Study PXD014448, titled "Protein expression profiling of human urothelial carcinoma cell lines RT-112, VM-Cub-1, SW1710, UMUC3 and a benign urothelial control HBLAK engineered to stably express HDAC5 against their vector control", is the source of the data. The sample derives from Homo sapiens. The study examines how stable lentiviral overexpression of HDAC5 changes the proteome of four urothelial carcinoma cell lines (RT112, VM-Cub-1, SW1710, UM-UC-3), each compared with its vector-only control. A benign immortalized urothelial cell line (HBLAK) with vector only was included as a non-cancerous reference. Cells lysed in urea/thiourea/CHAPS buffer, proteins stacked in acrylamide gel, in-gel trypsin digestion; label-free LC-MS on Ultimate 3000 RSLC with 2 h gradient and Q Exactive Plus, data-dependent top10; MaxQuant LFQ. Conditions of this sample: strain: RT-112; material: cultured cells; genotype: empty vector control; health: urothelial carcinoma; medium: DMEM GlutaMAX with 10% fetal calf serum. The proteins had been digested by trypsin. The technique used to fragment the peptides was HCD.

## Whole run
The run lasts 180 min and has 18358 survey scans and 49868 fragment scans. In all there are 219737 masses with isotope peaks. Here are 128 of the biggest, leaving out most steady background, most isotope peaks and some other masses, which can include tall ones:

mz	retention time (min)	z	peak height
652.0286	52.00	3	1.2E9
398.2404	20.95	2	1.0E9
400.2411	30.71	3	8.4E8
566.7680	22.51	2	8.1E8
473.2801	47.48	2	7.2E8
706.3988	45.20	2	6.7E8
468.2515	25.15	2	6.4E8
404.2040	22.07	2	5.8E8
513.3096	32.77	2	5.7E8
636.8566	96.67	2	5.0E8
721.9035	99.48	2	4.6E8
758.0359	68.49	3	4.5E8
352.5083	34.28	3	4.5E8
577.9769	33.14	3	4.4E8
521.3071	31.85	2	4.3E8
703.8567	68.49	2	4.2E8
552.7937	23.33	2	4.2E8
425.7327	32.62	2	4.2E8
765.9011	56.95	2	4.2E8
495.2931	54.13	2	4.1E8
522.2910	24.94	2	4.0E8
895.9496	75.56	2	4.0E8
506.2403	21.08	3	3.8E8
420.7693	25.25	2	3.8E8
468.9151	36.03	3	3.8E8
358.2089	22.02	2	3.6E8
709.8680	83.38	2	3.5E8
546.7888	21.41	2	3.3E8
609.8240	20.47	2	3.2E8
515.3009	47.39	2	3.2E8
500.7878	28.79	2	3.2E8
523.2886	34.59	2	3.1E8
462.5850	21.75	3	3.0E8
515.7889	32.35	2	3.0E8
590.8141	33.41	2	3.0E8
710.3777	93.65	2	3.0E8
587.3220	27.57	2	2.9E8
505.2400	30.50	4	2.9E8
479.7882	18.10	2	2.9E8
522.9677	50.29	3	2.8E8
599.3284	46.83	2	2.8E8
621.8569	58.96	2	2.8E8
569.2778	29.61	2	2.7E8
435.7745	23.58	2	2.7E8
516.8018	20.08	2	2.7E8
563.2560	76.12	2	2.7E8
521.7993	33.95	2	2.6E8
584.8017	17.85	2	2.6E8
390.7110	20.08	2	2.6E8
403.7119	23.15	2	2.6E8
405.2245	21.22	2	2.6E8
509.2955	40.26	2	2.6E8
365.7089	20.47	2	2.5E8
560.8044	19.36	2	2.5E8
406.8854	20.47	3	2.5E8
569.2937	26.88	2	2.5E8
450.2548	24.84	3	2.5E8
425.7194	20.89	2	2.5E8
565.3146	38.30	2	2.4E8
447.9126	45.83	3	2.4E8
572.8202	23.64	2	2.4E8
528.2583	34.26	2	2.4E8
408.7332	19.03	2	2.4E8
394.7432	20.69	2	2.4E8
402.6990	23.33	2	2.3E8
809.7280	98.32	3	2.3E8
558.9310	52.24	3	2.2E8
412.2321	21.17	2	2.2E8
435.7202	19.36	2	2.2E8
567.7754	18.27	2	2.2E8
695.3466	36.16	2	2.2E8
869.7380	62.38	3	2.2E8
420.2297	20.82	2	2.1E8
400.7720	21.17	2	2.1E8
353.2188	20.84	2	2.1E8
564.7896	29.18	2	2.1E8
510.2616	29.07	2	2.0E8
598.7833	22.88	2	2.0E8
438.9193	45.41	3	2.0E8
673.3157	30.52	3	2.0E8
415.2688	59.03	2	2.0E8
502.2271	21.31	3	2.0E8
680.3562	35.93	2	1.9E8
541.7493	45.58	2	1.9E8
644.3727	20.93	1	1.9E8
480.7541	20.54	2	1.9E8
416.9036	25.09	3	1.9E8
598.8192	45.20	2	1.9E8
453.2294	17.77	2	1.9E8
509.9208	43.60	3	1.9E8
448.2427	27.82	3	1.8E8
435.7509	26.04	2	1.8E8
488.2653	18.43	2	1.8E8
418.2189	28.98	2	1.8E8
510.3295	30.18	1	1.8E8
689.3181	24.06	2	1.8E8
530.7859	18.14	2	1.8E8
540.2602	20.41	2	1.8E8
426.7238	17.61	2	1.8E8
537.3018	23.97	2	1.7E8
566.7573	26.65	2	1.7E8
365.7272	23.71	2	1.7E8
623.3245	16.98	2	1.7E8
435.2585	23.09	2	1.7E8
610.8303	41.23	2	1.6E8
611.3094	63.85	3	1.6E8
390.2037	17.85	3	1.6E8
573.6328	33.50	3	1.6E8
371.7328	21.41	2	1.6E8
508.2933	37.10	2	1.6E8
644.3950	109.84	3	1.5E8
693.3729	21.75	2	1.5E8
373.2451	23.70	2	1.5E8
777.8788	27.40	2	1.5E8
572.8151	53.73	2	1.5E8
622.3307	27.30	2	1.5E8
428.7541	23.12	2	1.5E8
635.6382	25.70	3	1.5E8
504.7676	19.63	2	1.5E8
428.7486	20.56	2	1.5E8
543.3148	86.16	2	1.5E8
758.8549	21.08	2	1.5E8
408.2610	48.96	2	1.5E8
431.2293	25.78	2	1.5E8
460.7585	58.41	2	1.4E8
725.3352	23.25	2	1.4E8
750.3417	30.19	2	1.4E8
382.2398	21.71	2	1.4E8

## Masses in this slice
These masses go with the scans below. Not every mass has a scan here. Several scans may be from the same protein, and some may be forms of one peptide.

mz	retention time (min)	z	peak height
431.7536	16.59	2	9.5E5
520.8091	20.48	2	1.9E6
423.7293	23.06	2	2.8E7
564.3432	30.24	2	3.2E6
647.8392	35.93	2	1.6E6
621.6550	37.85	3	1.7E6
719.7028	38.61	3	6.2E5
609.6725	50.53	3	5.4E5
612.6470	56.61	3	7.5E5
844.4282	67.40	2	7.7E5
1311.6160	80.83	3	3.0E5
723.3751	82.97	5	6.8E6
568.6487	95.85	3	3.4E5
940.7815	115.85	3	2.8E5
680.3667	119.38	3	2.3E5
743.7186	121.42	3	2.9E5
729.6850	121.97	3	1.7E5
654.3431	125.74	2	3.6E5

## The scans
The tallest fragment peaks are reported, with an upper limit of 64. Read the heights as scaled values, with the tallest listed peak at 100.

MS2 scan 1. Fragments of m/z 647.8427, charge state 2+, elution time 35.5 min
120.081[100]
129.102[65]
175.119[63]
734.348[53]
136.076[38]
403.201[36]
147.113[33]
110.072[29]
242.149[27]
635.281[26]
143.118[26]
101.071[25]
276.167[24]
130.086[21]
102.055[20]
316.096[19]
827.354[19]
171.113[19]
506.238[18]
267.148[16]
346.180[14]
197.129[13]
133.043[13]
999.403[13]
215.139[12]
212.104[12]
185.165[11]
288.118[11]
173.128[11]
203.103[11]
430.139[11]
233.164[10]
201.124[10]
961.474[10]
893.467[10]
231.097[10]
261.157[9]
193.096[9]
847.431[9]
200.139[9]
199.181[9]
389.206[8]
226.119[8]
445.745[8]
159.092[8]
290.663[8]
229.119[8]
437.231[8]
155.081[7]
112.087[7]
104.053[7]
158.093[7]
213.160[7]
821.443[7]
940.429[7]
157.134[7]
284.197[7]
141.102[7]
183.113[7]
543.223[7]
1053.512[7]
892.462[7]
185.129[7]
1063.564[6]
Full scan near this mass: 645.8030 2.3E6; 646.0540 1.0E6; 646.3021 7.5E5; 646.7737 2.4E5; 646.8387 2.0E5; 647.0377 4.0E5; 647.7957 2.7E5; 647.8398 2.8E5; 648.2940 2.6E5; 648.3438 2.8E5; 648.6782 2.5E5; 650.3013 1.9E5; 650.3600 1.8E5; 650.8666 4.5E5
Fragment matches: 175.12 -> y1; 276.17 -> y2; 827.35 -> y7; 940.43 -> y8; 1053.51 -> y9; 242.15 -> b3; 158.09 -> y1-NH3; 112.09 -> Imm-R-NH3; 136.08 -> Imm-Y
Leading candidate: AAVLIYASDDTR
Estimated probability: 0.90
Source protein: Alpha-L-iduronidase (IDUA, P35475)

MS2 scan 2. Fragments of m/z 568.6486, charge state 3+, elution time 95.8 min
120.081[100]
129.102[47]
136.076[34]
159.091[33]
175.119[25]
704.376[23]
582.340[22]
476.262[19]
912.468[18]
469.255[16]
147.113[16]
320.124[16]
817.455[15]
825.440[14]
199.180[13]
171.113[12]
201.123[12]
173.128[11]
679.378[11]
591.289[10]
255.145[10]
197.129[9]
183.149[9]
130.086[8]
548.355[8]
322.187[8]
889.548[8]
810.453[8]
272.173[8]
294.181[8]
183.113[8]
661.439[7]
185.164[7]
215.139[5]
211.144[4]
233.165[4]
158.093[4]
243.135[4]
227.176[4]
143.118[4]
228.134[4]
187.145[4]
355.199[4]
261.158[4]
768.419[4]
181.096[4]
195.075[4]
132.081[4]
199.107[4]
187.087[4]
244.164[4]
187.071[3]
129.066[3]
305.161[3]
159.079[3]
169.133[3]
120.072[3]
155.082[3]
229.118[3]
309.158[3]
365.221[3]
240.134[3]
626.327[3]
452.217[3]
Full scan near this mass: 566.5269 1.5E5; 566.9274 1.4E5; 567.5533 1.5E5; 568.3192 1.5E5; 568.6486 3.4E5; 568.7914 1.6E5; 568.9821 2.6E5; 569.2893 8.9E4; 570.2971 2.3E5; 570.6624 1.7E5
Fragment matches: 175.12 -> y1; 322.19 -> y2; 469.26 -> y3; 582.34 -> y4; 768.42 -> y5; 825.44 -> y6; 912.47 -> y7; 679.38 -> b6; 158.09 -> y1-NH3; 305.16 -> y2-NH3; 195.08 -> b2-NH3; 452.22 -> b4-NH3; 355.20 -> internal-PKE; 120.08 -> Imm-F; 159.09 -> Imm-W
Leading candidate: NPKEPLISGWLFFR
Estimated probability: 0.99
Source protein: Sarcoplasmic/endoplasmic reticulum calcium ATPase 2 (ATP2A2, P16615)

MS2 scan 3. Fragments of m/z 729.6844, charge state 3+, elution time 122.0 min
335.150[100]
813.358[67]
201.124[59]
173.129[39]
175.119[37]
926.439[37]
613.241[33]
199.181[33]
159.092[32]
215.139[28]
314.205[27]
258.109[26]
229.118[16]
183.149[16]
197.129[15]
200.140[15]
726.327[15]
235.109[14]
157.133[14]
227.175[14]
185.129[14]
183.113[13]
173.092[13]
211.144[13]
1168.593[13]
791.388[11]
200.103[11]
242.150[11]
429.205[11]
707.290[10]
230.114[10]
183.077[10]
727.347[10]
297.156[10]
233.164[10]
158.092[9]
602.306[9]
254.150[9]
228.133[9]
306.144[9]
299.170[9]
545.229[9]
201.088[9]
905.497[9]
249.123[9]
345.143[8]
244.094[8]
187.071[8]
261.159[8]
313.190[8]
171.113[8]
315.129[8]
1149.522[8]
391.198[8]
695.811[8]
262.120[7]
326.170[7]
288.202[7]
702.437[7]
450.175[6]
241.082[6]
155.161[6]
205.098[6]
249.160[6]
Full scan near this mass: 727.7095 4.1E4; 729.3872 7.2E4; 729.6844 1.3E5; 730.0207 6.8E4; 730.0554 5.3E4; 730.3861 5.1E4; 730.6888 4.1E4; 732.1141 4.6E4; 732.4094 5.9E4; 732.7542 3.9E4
Fragment matches: 175.12 -> y1; 335.15 -> y2; 450.18 -> y3; 613.24 -> y4; 726.33 -> y5; 813.36 -> y6; 926.44 -> y7; 200.10 -> b2; 315.13 -> b3; 707.29 -> b7; 158.09 -> y1-NH3; 183.08 -> b2-NH3; 230.11 -> internal-SAA; 306.14 -> internal-AAY; 314.21 -> internal-LLS; 345.14 -> internal-DSAA
Leading candidate: AQDSAAYAIQELLSIYDC[+57.0215]R
Estimated probability: 0.99
Source protein: Serine/threonine-protein kinase ATR (ATR, Q13535)

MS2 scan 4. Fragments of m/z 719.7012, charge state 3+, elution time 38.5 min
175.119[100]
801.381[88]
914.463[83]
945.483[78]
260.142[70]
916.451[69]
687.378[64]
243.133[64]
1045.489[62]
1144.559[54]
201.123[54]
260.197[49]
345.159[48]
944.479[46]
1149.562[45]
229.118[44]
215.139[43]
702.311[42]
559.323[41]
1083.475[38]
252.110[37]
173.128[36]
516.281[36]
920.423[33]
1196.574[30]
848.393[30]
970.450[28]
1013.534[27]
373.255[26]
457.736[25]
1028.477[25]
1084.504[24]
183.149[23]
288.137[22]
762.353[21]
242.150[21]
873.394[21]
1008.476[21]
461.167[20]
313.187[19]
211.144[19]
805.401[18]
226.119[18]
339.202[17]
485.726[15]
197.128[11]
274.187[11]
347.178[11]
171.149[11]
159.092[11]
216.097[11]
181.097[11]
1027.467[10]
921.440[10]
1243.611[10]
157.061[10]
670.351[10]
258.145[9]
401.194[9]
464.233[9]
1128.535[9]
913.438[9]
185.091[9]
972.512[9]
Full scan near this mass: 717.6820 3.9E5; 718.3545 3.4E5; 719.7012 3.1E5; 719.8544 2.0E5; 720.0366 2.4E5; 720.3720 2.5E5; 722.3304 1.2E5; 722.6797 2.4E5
Fragment matches: 175.12 -> y1; 274.19 -> y2; 373.26 -> y3; 559.32 -> y5; 687.38 -> y6; 916.45 -> y8; 1045.49 -> y9; 1144.56 -> y10; 347.18 -> b3; 702.31 -> b6; 801.38 -> b7; 401.19 -> b7^2+; 914.46 -> b8; 457.74 -> b8^2+; 1013.53 -> b9; 670.35 -> y6-NH3
Leading candidate: M[+15.9949]AKPEEVLVVENDQGEVVR
Estimated probability: 0.99
Source protein: Exportin-1 (XPO1, O14980)

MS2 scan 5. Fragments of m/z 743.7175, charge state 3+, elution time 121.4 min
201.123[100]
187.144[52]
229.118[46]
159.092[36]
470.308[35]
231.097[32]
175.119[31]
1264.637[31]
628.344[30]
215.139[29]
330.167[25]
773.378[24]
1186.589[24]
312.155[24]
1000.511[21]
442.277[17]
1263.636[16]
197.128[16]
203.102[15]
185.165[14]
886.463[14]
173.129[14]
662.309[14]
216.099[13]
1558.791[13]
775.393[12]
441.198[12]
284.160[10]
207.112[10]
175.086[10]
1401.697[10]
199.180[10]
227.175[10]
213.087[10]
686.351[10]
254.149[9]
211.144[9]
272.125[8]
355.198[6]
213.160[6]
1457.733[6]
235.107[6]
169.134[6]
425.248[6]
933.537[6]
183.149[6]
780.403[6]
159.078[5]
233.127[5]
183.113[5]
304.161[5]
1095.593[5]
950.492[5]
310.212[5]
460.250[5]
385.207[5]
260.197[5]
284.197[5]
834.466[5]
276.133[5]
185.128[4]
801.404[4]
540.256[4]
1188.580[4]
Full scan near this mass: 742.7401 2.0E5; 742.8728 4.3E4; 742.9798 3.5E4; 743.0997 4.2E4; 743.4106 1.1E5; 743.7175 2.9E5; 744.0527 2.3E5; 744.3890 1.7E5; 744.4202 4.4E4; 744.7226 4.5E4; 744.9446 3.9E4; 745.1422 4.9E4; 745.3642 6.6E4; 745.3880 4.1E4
Fragment matches: 260.20 -> y2; 686.35 -> y6; 773.38 -> y7; 886.46 -> y8; 1000.51 -> y9; 1186.59 -> y10; 1457.73 -> y13; 1558.79 -> y14; 950.49 -> y17^2+; 229.12 -> b2; 330.17 -> b3; 312.16 -> b3-H2O; 441.20 -> b4-H2O; 540.26 -> b5-H2O; 201.12 -> a2; 159.09 -> Imm-W
Leading candidate: DLTEVITGTLWNLSSHDSIK
Estimated probability: 0.99
Source protein: Catenin delta-1 (CTNND1, O60716)

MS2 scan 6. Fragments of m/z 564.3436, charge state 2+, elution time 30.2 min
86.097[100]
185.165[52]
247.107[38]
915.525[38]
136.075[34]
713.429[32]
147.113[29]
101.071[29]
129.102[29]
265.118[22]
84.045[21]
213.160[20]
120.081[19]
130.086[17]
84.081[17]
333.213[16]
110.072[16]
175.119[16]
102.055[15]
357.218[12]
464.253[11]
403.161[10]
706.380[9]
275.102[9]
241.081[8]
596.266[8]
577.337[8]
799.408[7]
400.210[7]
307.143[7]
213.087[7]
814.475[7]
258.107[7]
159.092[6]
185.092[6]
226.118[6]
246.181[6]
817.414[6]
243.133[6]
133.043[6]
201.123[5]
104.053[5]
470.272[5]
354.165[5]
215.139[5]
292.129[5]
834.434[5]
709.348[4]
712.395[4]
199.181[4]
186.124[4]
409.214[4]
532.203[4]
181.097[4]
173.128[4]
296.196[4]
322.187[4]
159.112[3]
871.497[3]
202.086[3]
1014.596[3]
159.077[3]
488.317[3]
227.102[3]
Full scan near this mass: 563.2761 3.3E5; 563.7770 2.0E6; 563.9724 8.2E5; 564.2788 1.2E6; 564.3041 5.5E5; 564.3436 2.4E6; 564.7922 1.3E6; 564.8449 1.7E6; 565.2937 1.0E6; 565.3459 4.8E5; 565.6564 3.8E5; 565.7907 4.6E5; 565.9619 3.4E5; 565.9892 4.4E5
Fragment matches: 175.12 -> y1; 488.32 -> y4; 713.43 -> y6; 357.22 -> y6^2+; 814.48 -> y7; 915.53 -> y8; 1014.60 -> y9; 213.16 -> b2; 296.20 -> b3-H2O; 185.17 -> a2; 84.05 -> Imm-Q-NH3; 86.10 -> Imm-L/I; 101.07 -> Imm-Q
Leading candidate: IVTTPQTVLR
Estimated probability: 0.99
Source protein: Large ribosomal subunit protein bL21m (MRPL21, Q7Z2W9)

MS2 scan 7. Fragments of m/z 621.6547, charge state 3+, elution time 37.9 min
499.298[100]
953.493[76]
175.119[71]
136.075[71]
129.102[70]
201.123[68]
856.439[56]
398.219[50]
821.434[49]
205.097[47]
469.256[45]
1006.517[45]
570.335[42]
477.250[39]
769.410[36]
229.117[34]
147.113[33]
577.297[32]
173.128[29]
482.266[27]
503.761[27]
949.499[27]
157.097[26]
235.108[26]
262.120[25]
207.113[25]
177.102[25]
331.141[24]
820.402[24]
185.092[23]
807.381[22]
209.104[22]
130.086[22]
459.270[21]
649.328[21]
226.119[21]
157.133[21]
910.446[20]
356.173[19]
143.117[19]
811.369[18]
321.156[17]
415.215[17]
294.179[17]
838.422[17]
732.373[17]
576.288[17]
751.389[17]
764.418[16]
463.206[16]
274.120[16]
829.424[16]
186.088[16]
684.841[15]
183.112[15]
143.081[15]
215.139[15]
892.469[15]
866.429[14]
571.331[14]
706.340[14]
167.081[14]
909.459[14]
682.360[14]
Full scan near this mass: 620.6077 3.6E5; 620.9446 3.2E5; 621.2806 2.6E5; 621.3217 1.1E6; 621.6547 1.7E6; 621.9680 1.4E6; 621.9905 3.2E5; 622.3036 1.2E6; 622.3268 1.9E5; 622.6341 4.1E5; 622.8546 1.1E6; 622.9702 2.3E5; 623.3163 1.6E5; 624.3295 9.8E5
Fragment matches: 147.11 -> y1; 229.12 -> b2; 949.50 -> b9; 1006.52 -> b10; 503.76 -> b10^2+; 577.30 -> b11^2+; 129.10 -> y1-H2O; 130.09 -> y1-NH3; 177.10 -> y3-H2O^2+; 201.12 -> a2
Leading candidate: DLGTTAHPRGFPELSHK
Estimated probability: 0.55
Source protein: Protein ALEX (GNAS, P84996), if the peptide is right

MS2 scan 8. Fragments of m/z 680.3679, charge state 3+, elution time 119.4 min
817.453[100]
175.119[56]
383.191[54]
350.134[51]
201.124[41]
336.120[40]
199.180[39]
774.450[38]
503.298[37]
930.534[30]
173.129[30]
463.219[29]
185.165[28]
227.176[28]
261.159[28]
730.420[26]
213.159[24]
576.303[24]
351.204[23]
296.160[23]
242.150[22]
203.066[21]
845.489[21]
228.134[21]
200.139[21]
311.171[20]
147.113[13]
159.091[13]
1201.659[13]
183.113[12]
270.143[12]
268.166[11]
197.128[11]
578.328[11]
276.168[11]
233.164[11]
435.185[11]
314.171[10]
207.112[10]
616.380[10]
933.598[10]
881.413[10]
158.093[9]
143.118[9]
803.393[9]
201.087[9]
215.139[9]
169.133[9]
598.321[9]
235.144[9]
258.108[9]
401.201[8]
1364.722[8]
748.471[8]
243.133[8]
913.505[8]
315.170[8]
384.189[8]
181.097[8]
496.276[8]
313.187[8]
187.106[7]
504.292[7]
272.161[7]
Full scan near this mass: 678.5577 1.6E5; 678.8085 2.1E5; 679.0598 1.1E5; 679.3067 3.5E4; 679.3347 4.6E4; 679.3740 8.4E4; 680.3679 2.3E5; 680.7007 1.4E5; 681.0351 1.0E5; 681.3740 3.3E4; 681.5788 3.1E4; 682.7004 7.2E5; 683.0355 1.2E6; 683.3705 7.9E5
Fragment matches: 175.12 -> y1; 276.17 -> y2; 503.30 -> y4; 616.38 -> y5; 730.42 -> y6; 817.45 -> y7; 930.53 -> y8; 1201.66 -> y11; 1364.72 -> y12; 845.49 -> y15^2+; 203.07 -> b2; 350.13 -> b3; 463.22 -> b4; 576.30 -> b5; 158.09 -> y1-NH3; 913.51 -> y8-NH3; 336.12 -> internal-YGD; 435.19 -> internal-VYGD
Leading candidate: SDFLLVYGDVISNINITR
Estimated probability: 0.99
Source protein: Translation initiation factor eIF2B subunit epsilon (EIF2B5, Q13144)

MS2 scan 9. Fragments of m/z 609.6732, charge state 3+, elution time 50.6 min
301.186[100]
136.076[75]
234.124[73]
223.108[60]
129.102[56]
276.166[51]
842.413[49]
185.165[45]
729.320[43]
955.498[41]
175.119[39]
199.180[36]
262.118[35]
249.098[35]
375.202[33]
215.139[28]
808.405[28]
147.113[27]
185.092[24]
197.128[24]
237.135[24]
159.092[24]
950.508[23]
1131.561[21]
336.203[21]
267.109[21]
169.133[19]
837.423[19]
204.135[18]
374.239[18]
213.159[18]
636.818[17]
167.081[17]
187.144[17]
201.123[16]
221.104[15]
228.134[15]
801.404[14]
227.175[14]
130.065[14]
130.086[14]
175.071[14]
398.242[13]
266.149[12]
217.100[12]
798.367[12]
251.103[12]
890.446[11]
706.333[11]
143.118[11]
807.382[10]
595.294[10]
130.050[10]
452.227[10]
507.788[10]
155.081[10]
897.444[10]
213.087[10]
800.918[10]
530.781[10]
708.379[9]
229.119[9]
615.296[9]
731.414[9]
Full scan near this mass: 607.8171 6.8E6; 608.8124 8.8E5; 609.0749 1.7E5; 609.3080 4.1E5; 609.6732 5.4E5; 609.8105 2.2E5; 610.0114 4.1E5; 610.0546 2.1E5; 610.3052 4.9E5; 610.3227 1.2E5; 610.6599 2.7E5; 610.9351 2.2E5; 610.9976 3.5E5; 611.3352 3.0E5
Fragment matches: 175.12 -> y1; 276.17 -> y2; 706.33 -> y6; 807.38 -> y7; 1131.56 -> y10; 800.92 -> y14^2+; 227.18 -> b2; 199.18 -> a2
Leading candidate: LLPPFKPQVTSEVDTR
Estimated probability: 0.90
Source protein: RAC-beta serine/threonine-protein kinase (AKT2, P31751)

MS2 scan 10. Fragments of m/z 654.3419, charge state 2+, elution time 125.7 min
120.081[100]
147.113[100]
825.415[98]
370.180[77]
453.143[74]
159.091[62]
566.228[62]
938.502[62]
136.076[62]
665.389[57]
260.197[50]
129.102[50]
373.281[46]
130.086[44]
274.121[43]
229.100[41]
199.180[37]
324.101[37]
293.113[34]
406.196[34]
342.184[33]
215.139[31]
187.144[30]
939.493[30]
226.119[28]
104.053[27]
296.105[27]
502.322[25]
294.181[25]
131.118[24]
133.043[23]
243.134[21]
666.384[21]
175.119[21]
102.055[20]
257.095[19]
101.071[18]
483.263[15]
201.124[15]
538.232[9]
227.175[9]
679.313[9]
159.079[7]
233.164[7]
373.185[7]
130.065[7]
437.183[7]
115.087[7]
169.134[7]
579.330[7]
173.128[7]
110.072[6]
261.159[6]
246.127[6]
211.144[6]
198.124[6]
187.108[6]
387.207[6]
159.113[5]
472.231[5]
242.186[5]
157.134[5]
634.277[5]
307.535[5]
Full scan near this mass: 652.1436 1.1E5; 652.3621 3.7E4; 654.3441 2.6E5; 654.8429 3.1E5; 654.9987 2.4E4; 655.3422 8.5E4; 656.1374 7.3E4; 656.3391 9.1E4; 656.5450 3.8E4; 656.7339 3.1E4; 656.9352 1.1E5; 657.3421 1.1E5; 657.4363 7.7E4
Fragment matches: 147.11 -> y1; 260.20 -> y2; 373.28 -> y3; 502.32 -> y4; 665.39 -> y5; 825.42 -> y6; 938.50 -> y7; 257.10 -> b2; 370.18 -> b3; 483.26 -> b4; 129.10 -> y1-H2O; 130.09 -> y1-NH3; 242.19 -> y2-H2O; 229.10 -> a2; 342.18 -> a3; 199.18 -> internal-LI-CO; 215.14 -> internal-EL-CO; 227.18 -> internal-LI; 243.13 -> internal-EL; 246.13 -> internal-LC[+57.0215]-CO; 274.12 -> internal-LC[+57.0215]; 293.11 -> internal-YE; 296.11 -> internal-C[+57.0215]Y-CO; 324.10 -> internal-C[+57.0215]Y; 387.21 -> internal-ILC[+57.0215]; 406.20 -> internal-YEL; 437.18 -> internal-LC[+57.0215]Y; 453.14 -> internal-C[+57.0215]YE; 566.23 -> internal-LC[+57.0215]YE; 102.06 -> Imm-E; 133.04 -> Imm-C(cam); 136.08 -> Imm-Y
Leading candidate: C[+39.9949]LILC[+57.0215]YELLK
Estimated probability: 0.75
Source protein: Condensin complex subunit 3 (NCAPG, Q9BPX3), if the peptide is right

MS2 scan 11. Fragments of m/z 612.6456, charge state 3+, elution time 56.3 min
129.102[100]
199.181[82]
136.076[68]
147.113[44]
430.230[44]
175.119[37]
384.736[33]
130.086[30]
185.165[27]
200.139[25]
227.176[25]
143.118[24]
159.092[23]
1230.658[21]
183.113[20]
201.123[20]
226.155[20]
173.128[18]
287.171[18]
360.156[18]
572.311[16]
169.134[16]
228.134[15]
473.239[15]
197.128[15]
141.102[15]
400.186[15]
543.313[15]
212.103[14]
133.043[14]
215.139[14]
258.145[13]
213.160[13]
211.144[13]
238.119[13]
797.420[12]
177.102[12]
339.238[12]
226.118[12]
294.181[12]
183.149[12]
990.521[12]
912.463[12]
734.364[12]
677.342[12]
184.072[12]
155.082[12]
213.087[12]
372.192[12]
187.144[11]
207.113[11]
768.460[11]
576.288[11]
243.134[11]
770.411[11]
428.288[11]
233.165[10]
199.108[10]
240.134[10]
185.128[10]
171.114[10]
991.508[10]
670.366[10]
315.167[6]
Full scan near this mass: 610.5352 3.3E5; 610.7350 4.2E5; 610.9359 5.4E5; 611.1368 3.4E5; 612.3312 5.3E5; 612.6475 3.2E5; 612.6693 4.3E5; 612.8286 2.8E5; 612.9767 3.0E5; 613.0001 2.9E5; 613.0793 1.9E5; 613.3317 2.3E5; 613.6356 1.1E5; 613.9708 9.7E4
Fragment matches: 147.11 -> y1; 171.11 -> y3^2+; 315.17 -> y6^2+; 211.14 -> b2; 129.10 -> y1-H2O; 130.09 -> y1-NH3; 226.16 -> y2-H2O; 183.15 -> a2
Leading candidate: LPAGNSVSPPSAESNSPPK
Estimated probability: 0.60
Source protein: Tudor domain-containing protein 1 (TDRD1, Q9BXT4), if the peptide is right

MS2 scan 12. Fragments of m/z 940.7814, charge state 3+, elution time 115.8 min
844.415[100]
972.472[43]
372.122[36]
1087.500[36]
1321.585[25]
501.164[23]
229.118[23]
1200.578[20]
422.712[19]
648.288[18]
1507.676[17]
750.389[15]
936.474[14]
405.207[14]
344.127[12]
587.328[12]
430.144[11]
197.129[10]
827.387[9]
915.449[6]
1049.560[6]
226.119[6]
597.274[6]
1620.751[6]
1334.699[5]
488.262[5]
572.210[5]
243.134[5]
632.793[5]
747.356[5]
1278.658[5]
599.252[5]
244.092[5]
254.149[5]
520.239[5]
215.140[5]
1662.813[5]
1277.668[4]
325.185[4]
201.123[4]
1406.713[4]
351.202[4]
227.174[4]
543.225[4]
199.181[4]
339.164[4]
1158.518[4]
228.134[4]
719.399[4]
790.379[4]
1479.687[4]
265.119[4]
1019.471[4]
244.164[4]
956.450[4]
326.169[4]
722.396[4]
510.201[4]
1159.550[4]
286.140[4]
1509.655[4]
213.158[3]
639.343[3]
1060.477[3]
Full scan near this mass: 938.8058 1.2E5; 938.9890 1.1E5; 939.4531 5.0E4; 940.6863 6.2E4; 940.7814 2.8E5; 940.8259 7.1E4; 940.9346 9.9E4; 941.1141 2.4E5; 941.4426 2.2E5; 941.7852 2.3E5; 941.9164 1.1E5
Fragment matches: 405.21 -> y3; 520.24 -> y4; 648.29 -> y5; 747.36 -> y6; 844.42 -> y7; 422.71 -> y7^2+; 915.45 -> y8; 972.47 -> y9; 1087.50 -> y10; 1200.58 -> y11; 750.39 -> y13^2+; 1662.81 -> y14; 372.12 -> b3; 501.16 -> b4; 572.21 -> b5; 1158.52 -> b11; 1321.59 -> b12; 1507.68 -> b13; 1620.75 -> b14; 827.39 -> y7-NH3; 344.13 -> a3; 197.13 -> internal-PV; 199.18 -> internal-LL-CO; 201.12 -> internal-EV-CO; 226.12 -> internal-APG; 227.17 -> internal-LL; 228.13 -> internal-VQ; 229.12 -> internal-EV; 244.09 -> internal-QD; 254.15 -> internal-GPV; 286.14 -> internal-LDG; 325.19 -> internal-PVQ; 351.20 -> internal-PGPV; 488.26 -> internal-PGPVH; 587.33 -> internal-PGPVHV
Leading candidate: C[+39.9949]EVEAPGPVHVYWLLDGAPVQDTER
Estimated probability: 0.70
Source protein: Inactive tyrosine-protein kinase 7 (PTK7, Q13308), if the peptide is right

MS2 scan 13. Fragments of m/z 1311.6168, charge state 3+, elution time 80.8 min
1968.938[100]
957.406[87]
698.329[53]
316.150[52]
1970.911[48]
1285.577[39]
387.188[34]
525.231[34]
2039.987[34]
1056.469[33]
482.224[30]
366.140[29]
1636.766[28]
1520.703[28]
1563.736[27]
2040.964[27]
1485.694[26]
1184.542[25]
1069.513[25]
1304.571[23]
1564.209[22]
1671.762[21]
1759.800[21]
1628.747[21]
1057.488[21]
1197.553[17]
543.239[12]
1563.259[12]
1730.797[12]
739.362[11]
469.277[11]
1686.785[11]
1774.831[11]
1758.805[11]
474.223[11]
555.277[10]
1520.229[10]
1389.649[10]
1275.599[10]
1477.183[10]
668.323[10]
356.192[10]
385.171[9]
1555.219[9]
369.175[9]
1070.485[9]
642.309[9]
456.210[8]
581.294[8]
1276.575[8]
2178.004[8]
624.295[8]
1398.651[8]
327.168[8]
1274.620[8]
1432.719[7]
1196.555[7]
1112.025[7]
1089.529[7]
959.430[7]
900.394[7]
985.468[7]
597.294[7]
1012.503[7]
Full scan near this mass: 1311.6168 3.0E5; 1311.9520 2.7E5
Fragment matches: 698.33 -> y5; 900.39 -> y7; 957.41 -> y8; 1056.47 -> y9; 1184.54 -> y10; 1285.58 -> y11; 1398.65 -> y12; 1485.69 -> y13; 1671.76 -> y15; 1758.81 -> y16; 1968.94 -> y18; 2039.99 -> y19; 1196.56 -> y22^2+; 1274.62 -> y24^2+; 1636.77 -> y31^2+; 316.15 -> b3; 387.19 -> b4; 474.22 -> b5; 369.18 -> b4-H2O; 456.21 -> b5-H2O; 543.24 -> b6-H2O; 642.31 -> b7-H2O; 1759.80 -> y16 isotope
Leading candidate: SEVASSVFSSSSTQGVTNHAPLSGESLTQVGSDC[+57.0215]YTVR with an M+1 precursor
Estimated probability: 0.65
Lower-ranked matches: SEVASSVFSSSSTQ[+0.9840]GVTNHAPLSGESLTQVGSDC[+57.0215]YTVR (prob. 0.15)
Source protein: Oxysterol-binding protein-related protein 11 (OSBPL11, Q9BXB4)

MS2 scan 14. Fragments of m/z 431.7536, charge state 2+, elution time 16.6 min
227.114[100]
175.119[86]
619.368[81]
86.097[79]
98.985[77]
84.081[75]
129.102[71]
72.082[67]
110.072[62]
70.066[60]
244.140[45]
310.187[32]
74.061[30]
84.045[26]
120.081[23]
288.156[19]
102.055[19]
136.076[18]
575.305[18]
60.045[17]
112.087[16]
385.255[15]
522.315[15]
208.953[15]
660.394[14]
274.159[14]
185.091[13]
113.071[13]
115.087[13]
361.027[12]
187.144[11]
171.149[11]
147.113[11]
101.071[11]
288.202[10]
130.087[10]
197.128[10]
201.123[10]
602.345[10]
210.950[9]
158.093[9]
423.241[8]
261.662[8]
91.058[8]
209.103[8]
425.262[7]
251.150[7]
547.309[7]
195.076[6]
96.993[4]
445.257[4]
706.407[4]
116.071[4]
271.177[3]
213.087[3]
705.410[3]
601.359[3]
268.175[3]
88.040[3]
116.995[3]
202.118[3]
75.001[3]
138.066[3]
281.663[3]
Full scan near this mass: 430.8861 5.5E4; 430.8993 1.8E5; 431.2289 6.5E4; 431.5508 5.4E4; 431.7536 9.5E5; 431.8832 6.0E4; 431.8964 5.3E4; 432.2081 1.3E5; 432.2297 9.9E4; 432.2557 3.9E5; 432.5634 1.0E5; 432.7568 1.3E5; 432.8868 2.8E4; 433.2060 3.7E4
Fragment matches: 175.12 -> y1; 288.20 -> y2; 425.26 -> y3; 522.32 -> y4; 261.66 -> y4^2+; 619.37 -> y5; 310.19 -> y5^2+; 244.14 -> b2; 575.31 -> b5; 288.16 -> b5^2+; 158.09 -> y1-NH3; 271.18 -> y2-NH3; 602.35 -> y5-NH3; 227.11 -> b2-NH3; 60.05 -> a1; 547.31 -> a5; 423.24 -> prec-NH3^2+; 251.15 -> internal-HL; 445.26 -> internal-PPHL; 70.07 -> Imm-P; 86.10 -> Imm-L/I; 110.07 -> Imm-H; 112.09 -> Imm-R-NH3
Leading candidate: SRPPHLR
Estimated probability: 0.98
Source protein: Inactive tyrosine-protein kinase 7 (PTK7, Q13308)

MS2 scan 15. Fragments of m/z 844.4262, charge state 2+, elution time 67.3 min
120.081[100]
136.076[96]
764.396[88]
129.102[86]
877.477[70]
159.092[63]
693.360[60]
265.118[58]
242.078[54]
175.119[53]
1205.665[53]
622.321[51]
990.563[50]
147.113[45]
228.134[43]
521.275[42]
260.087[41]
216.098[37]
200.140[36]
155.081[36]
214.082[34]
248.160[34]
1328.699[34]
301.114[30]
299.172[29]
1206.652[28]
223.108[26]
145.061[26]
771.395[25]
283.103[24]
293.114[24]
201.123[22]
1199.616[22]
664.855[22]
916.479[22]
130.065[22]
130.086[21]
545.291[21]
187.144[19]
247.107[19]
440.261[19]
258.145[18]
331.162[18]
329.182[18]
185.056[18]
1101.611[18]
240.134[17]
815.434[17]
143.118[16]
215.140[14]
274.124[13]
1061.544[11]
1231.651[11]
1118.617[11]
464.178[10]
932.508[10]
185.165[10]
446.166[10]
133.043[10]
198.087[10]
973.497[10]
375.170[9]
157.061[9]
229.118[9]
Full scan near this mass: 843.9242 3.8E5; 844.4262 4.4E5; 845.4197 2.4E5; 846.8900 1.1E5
Fragment matches: -
Leading candidate: no confident match

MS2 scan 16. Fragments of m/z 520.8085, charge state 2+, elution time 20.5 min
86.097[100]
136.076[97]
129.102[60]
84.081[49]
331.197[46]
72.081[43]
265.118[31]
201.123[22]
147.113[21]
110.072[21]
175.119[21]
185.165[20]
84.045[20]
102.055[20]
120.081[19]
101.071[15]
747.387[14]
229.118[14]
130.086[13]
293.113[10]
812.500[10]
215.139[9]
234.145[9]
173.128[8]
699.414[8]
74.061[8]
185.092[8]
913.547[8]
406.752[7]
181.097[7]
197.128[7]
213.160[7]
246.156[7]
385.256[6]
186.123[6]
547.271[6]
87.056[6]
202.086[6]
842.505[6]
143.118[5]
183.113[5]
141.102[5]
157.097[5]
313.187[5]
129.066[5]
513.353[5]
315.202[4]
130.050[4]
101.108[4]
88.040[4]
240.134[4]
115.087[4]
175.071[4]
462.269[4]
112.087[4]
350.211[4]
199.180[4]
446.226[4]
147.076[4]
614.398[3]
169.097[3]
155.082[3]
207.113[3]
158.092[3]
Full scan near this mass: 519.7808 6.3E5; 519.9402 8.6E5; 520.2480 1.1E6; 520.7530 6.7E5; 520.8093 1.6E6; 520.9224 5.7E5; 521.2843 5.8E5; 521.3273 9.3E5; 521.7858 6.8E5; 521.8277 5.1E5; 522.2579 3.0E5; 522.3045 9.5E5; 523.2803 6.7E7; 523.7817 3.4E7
Fragment matches: 175.12 -> y1; 385.26 -> y3; 513.35 -> y4; 699.41 -> y6; 350.21 -> y6^2+; 812.50 -> y7; 406.75 -> y7^2+; 229.12 -> b2; 158.09 -> y1-NH3; 313.19 -> y5-NH3^2+; 462.27 -> y8-H2O^2+; 201.12 -> a2; 72.08 -> Imm-V; 84.05 -> Imm-E-H2O; 84.08 -> Imm-K-NH3; 86.10 -> Imm-L/I; 101.11 -> Imm-K; 102.06 -> Imm-E; 112.09 -> Imm-R-NH3
Leading candidate: VELGEKPLR
Estimated probability: 0.98
Source protein: Extended synaptotagmin-1 (ESYT1, Q9BSJ8)
Probably mixed in: YESLTDPSK (2+, m/z 520.25): 147.11 -> y1; 234.15 -> y2; 293.11 -> b2; 331.20 -> y3; 446.23 -> y4; 547.27 -> y5; 747.39 -> y7

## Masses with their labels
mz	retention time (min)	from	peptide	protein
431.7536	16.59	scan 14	SRPPHLR	PTK7
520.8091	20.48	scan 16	VELGEKPLR	ESYT1
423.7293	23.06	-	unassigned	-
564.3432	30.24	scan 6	IVTTPQTVLR	MRPL21
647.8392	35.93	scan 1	AAVLIYASDDTR	IDUA
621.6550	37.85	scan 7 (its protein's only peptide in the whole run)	DLGTTAHPRGFPELSHK (uncertain)	GNAS, if the peptide is right (rests on one peptide)
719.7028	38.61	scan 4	M[+15.9949]AKPEEVLVVENDQGEVVR	XPO1
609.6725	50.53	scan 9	LLPPFKPQVTSEVDTR	AKT2
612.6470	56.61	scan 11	LPAGNSVSPPSAESNSPPK (uncertain)	TDRD1, if the peptide is right
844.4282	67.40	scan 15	unassigned	-
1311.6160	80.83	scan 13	SEVASSVFSSSSTQGVTNHAPLSGESLTQVGSDC[+57.0215]YTVR with an M+1 precursor (uncertain)	OSBPL11
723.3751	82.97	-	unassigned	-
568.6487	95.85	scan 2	NPKEPLISGWLFFR	ATP2A2
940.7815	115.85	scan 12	C[+39.9949]EVEAPGPVHVYWLLDGAPVQDTER (uncertain)	PTK7, if the peptide is right
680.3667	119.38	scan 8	SDFLLVYGDVISNINITR	EIF2B5
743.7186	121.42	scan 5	DLTEVITGTLWNLSSHDSIK	CTNND1
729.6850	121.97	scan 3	AQDSAAYAIQELLSIYDC[+57.0215]R	ATR
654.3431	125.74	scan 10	C[+39.9949]LILC[+57.0215]YELLK (uncertain)	NCAPG, if the peptide is right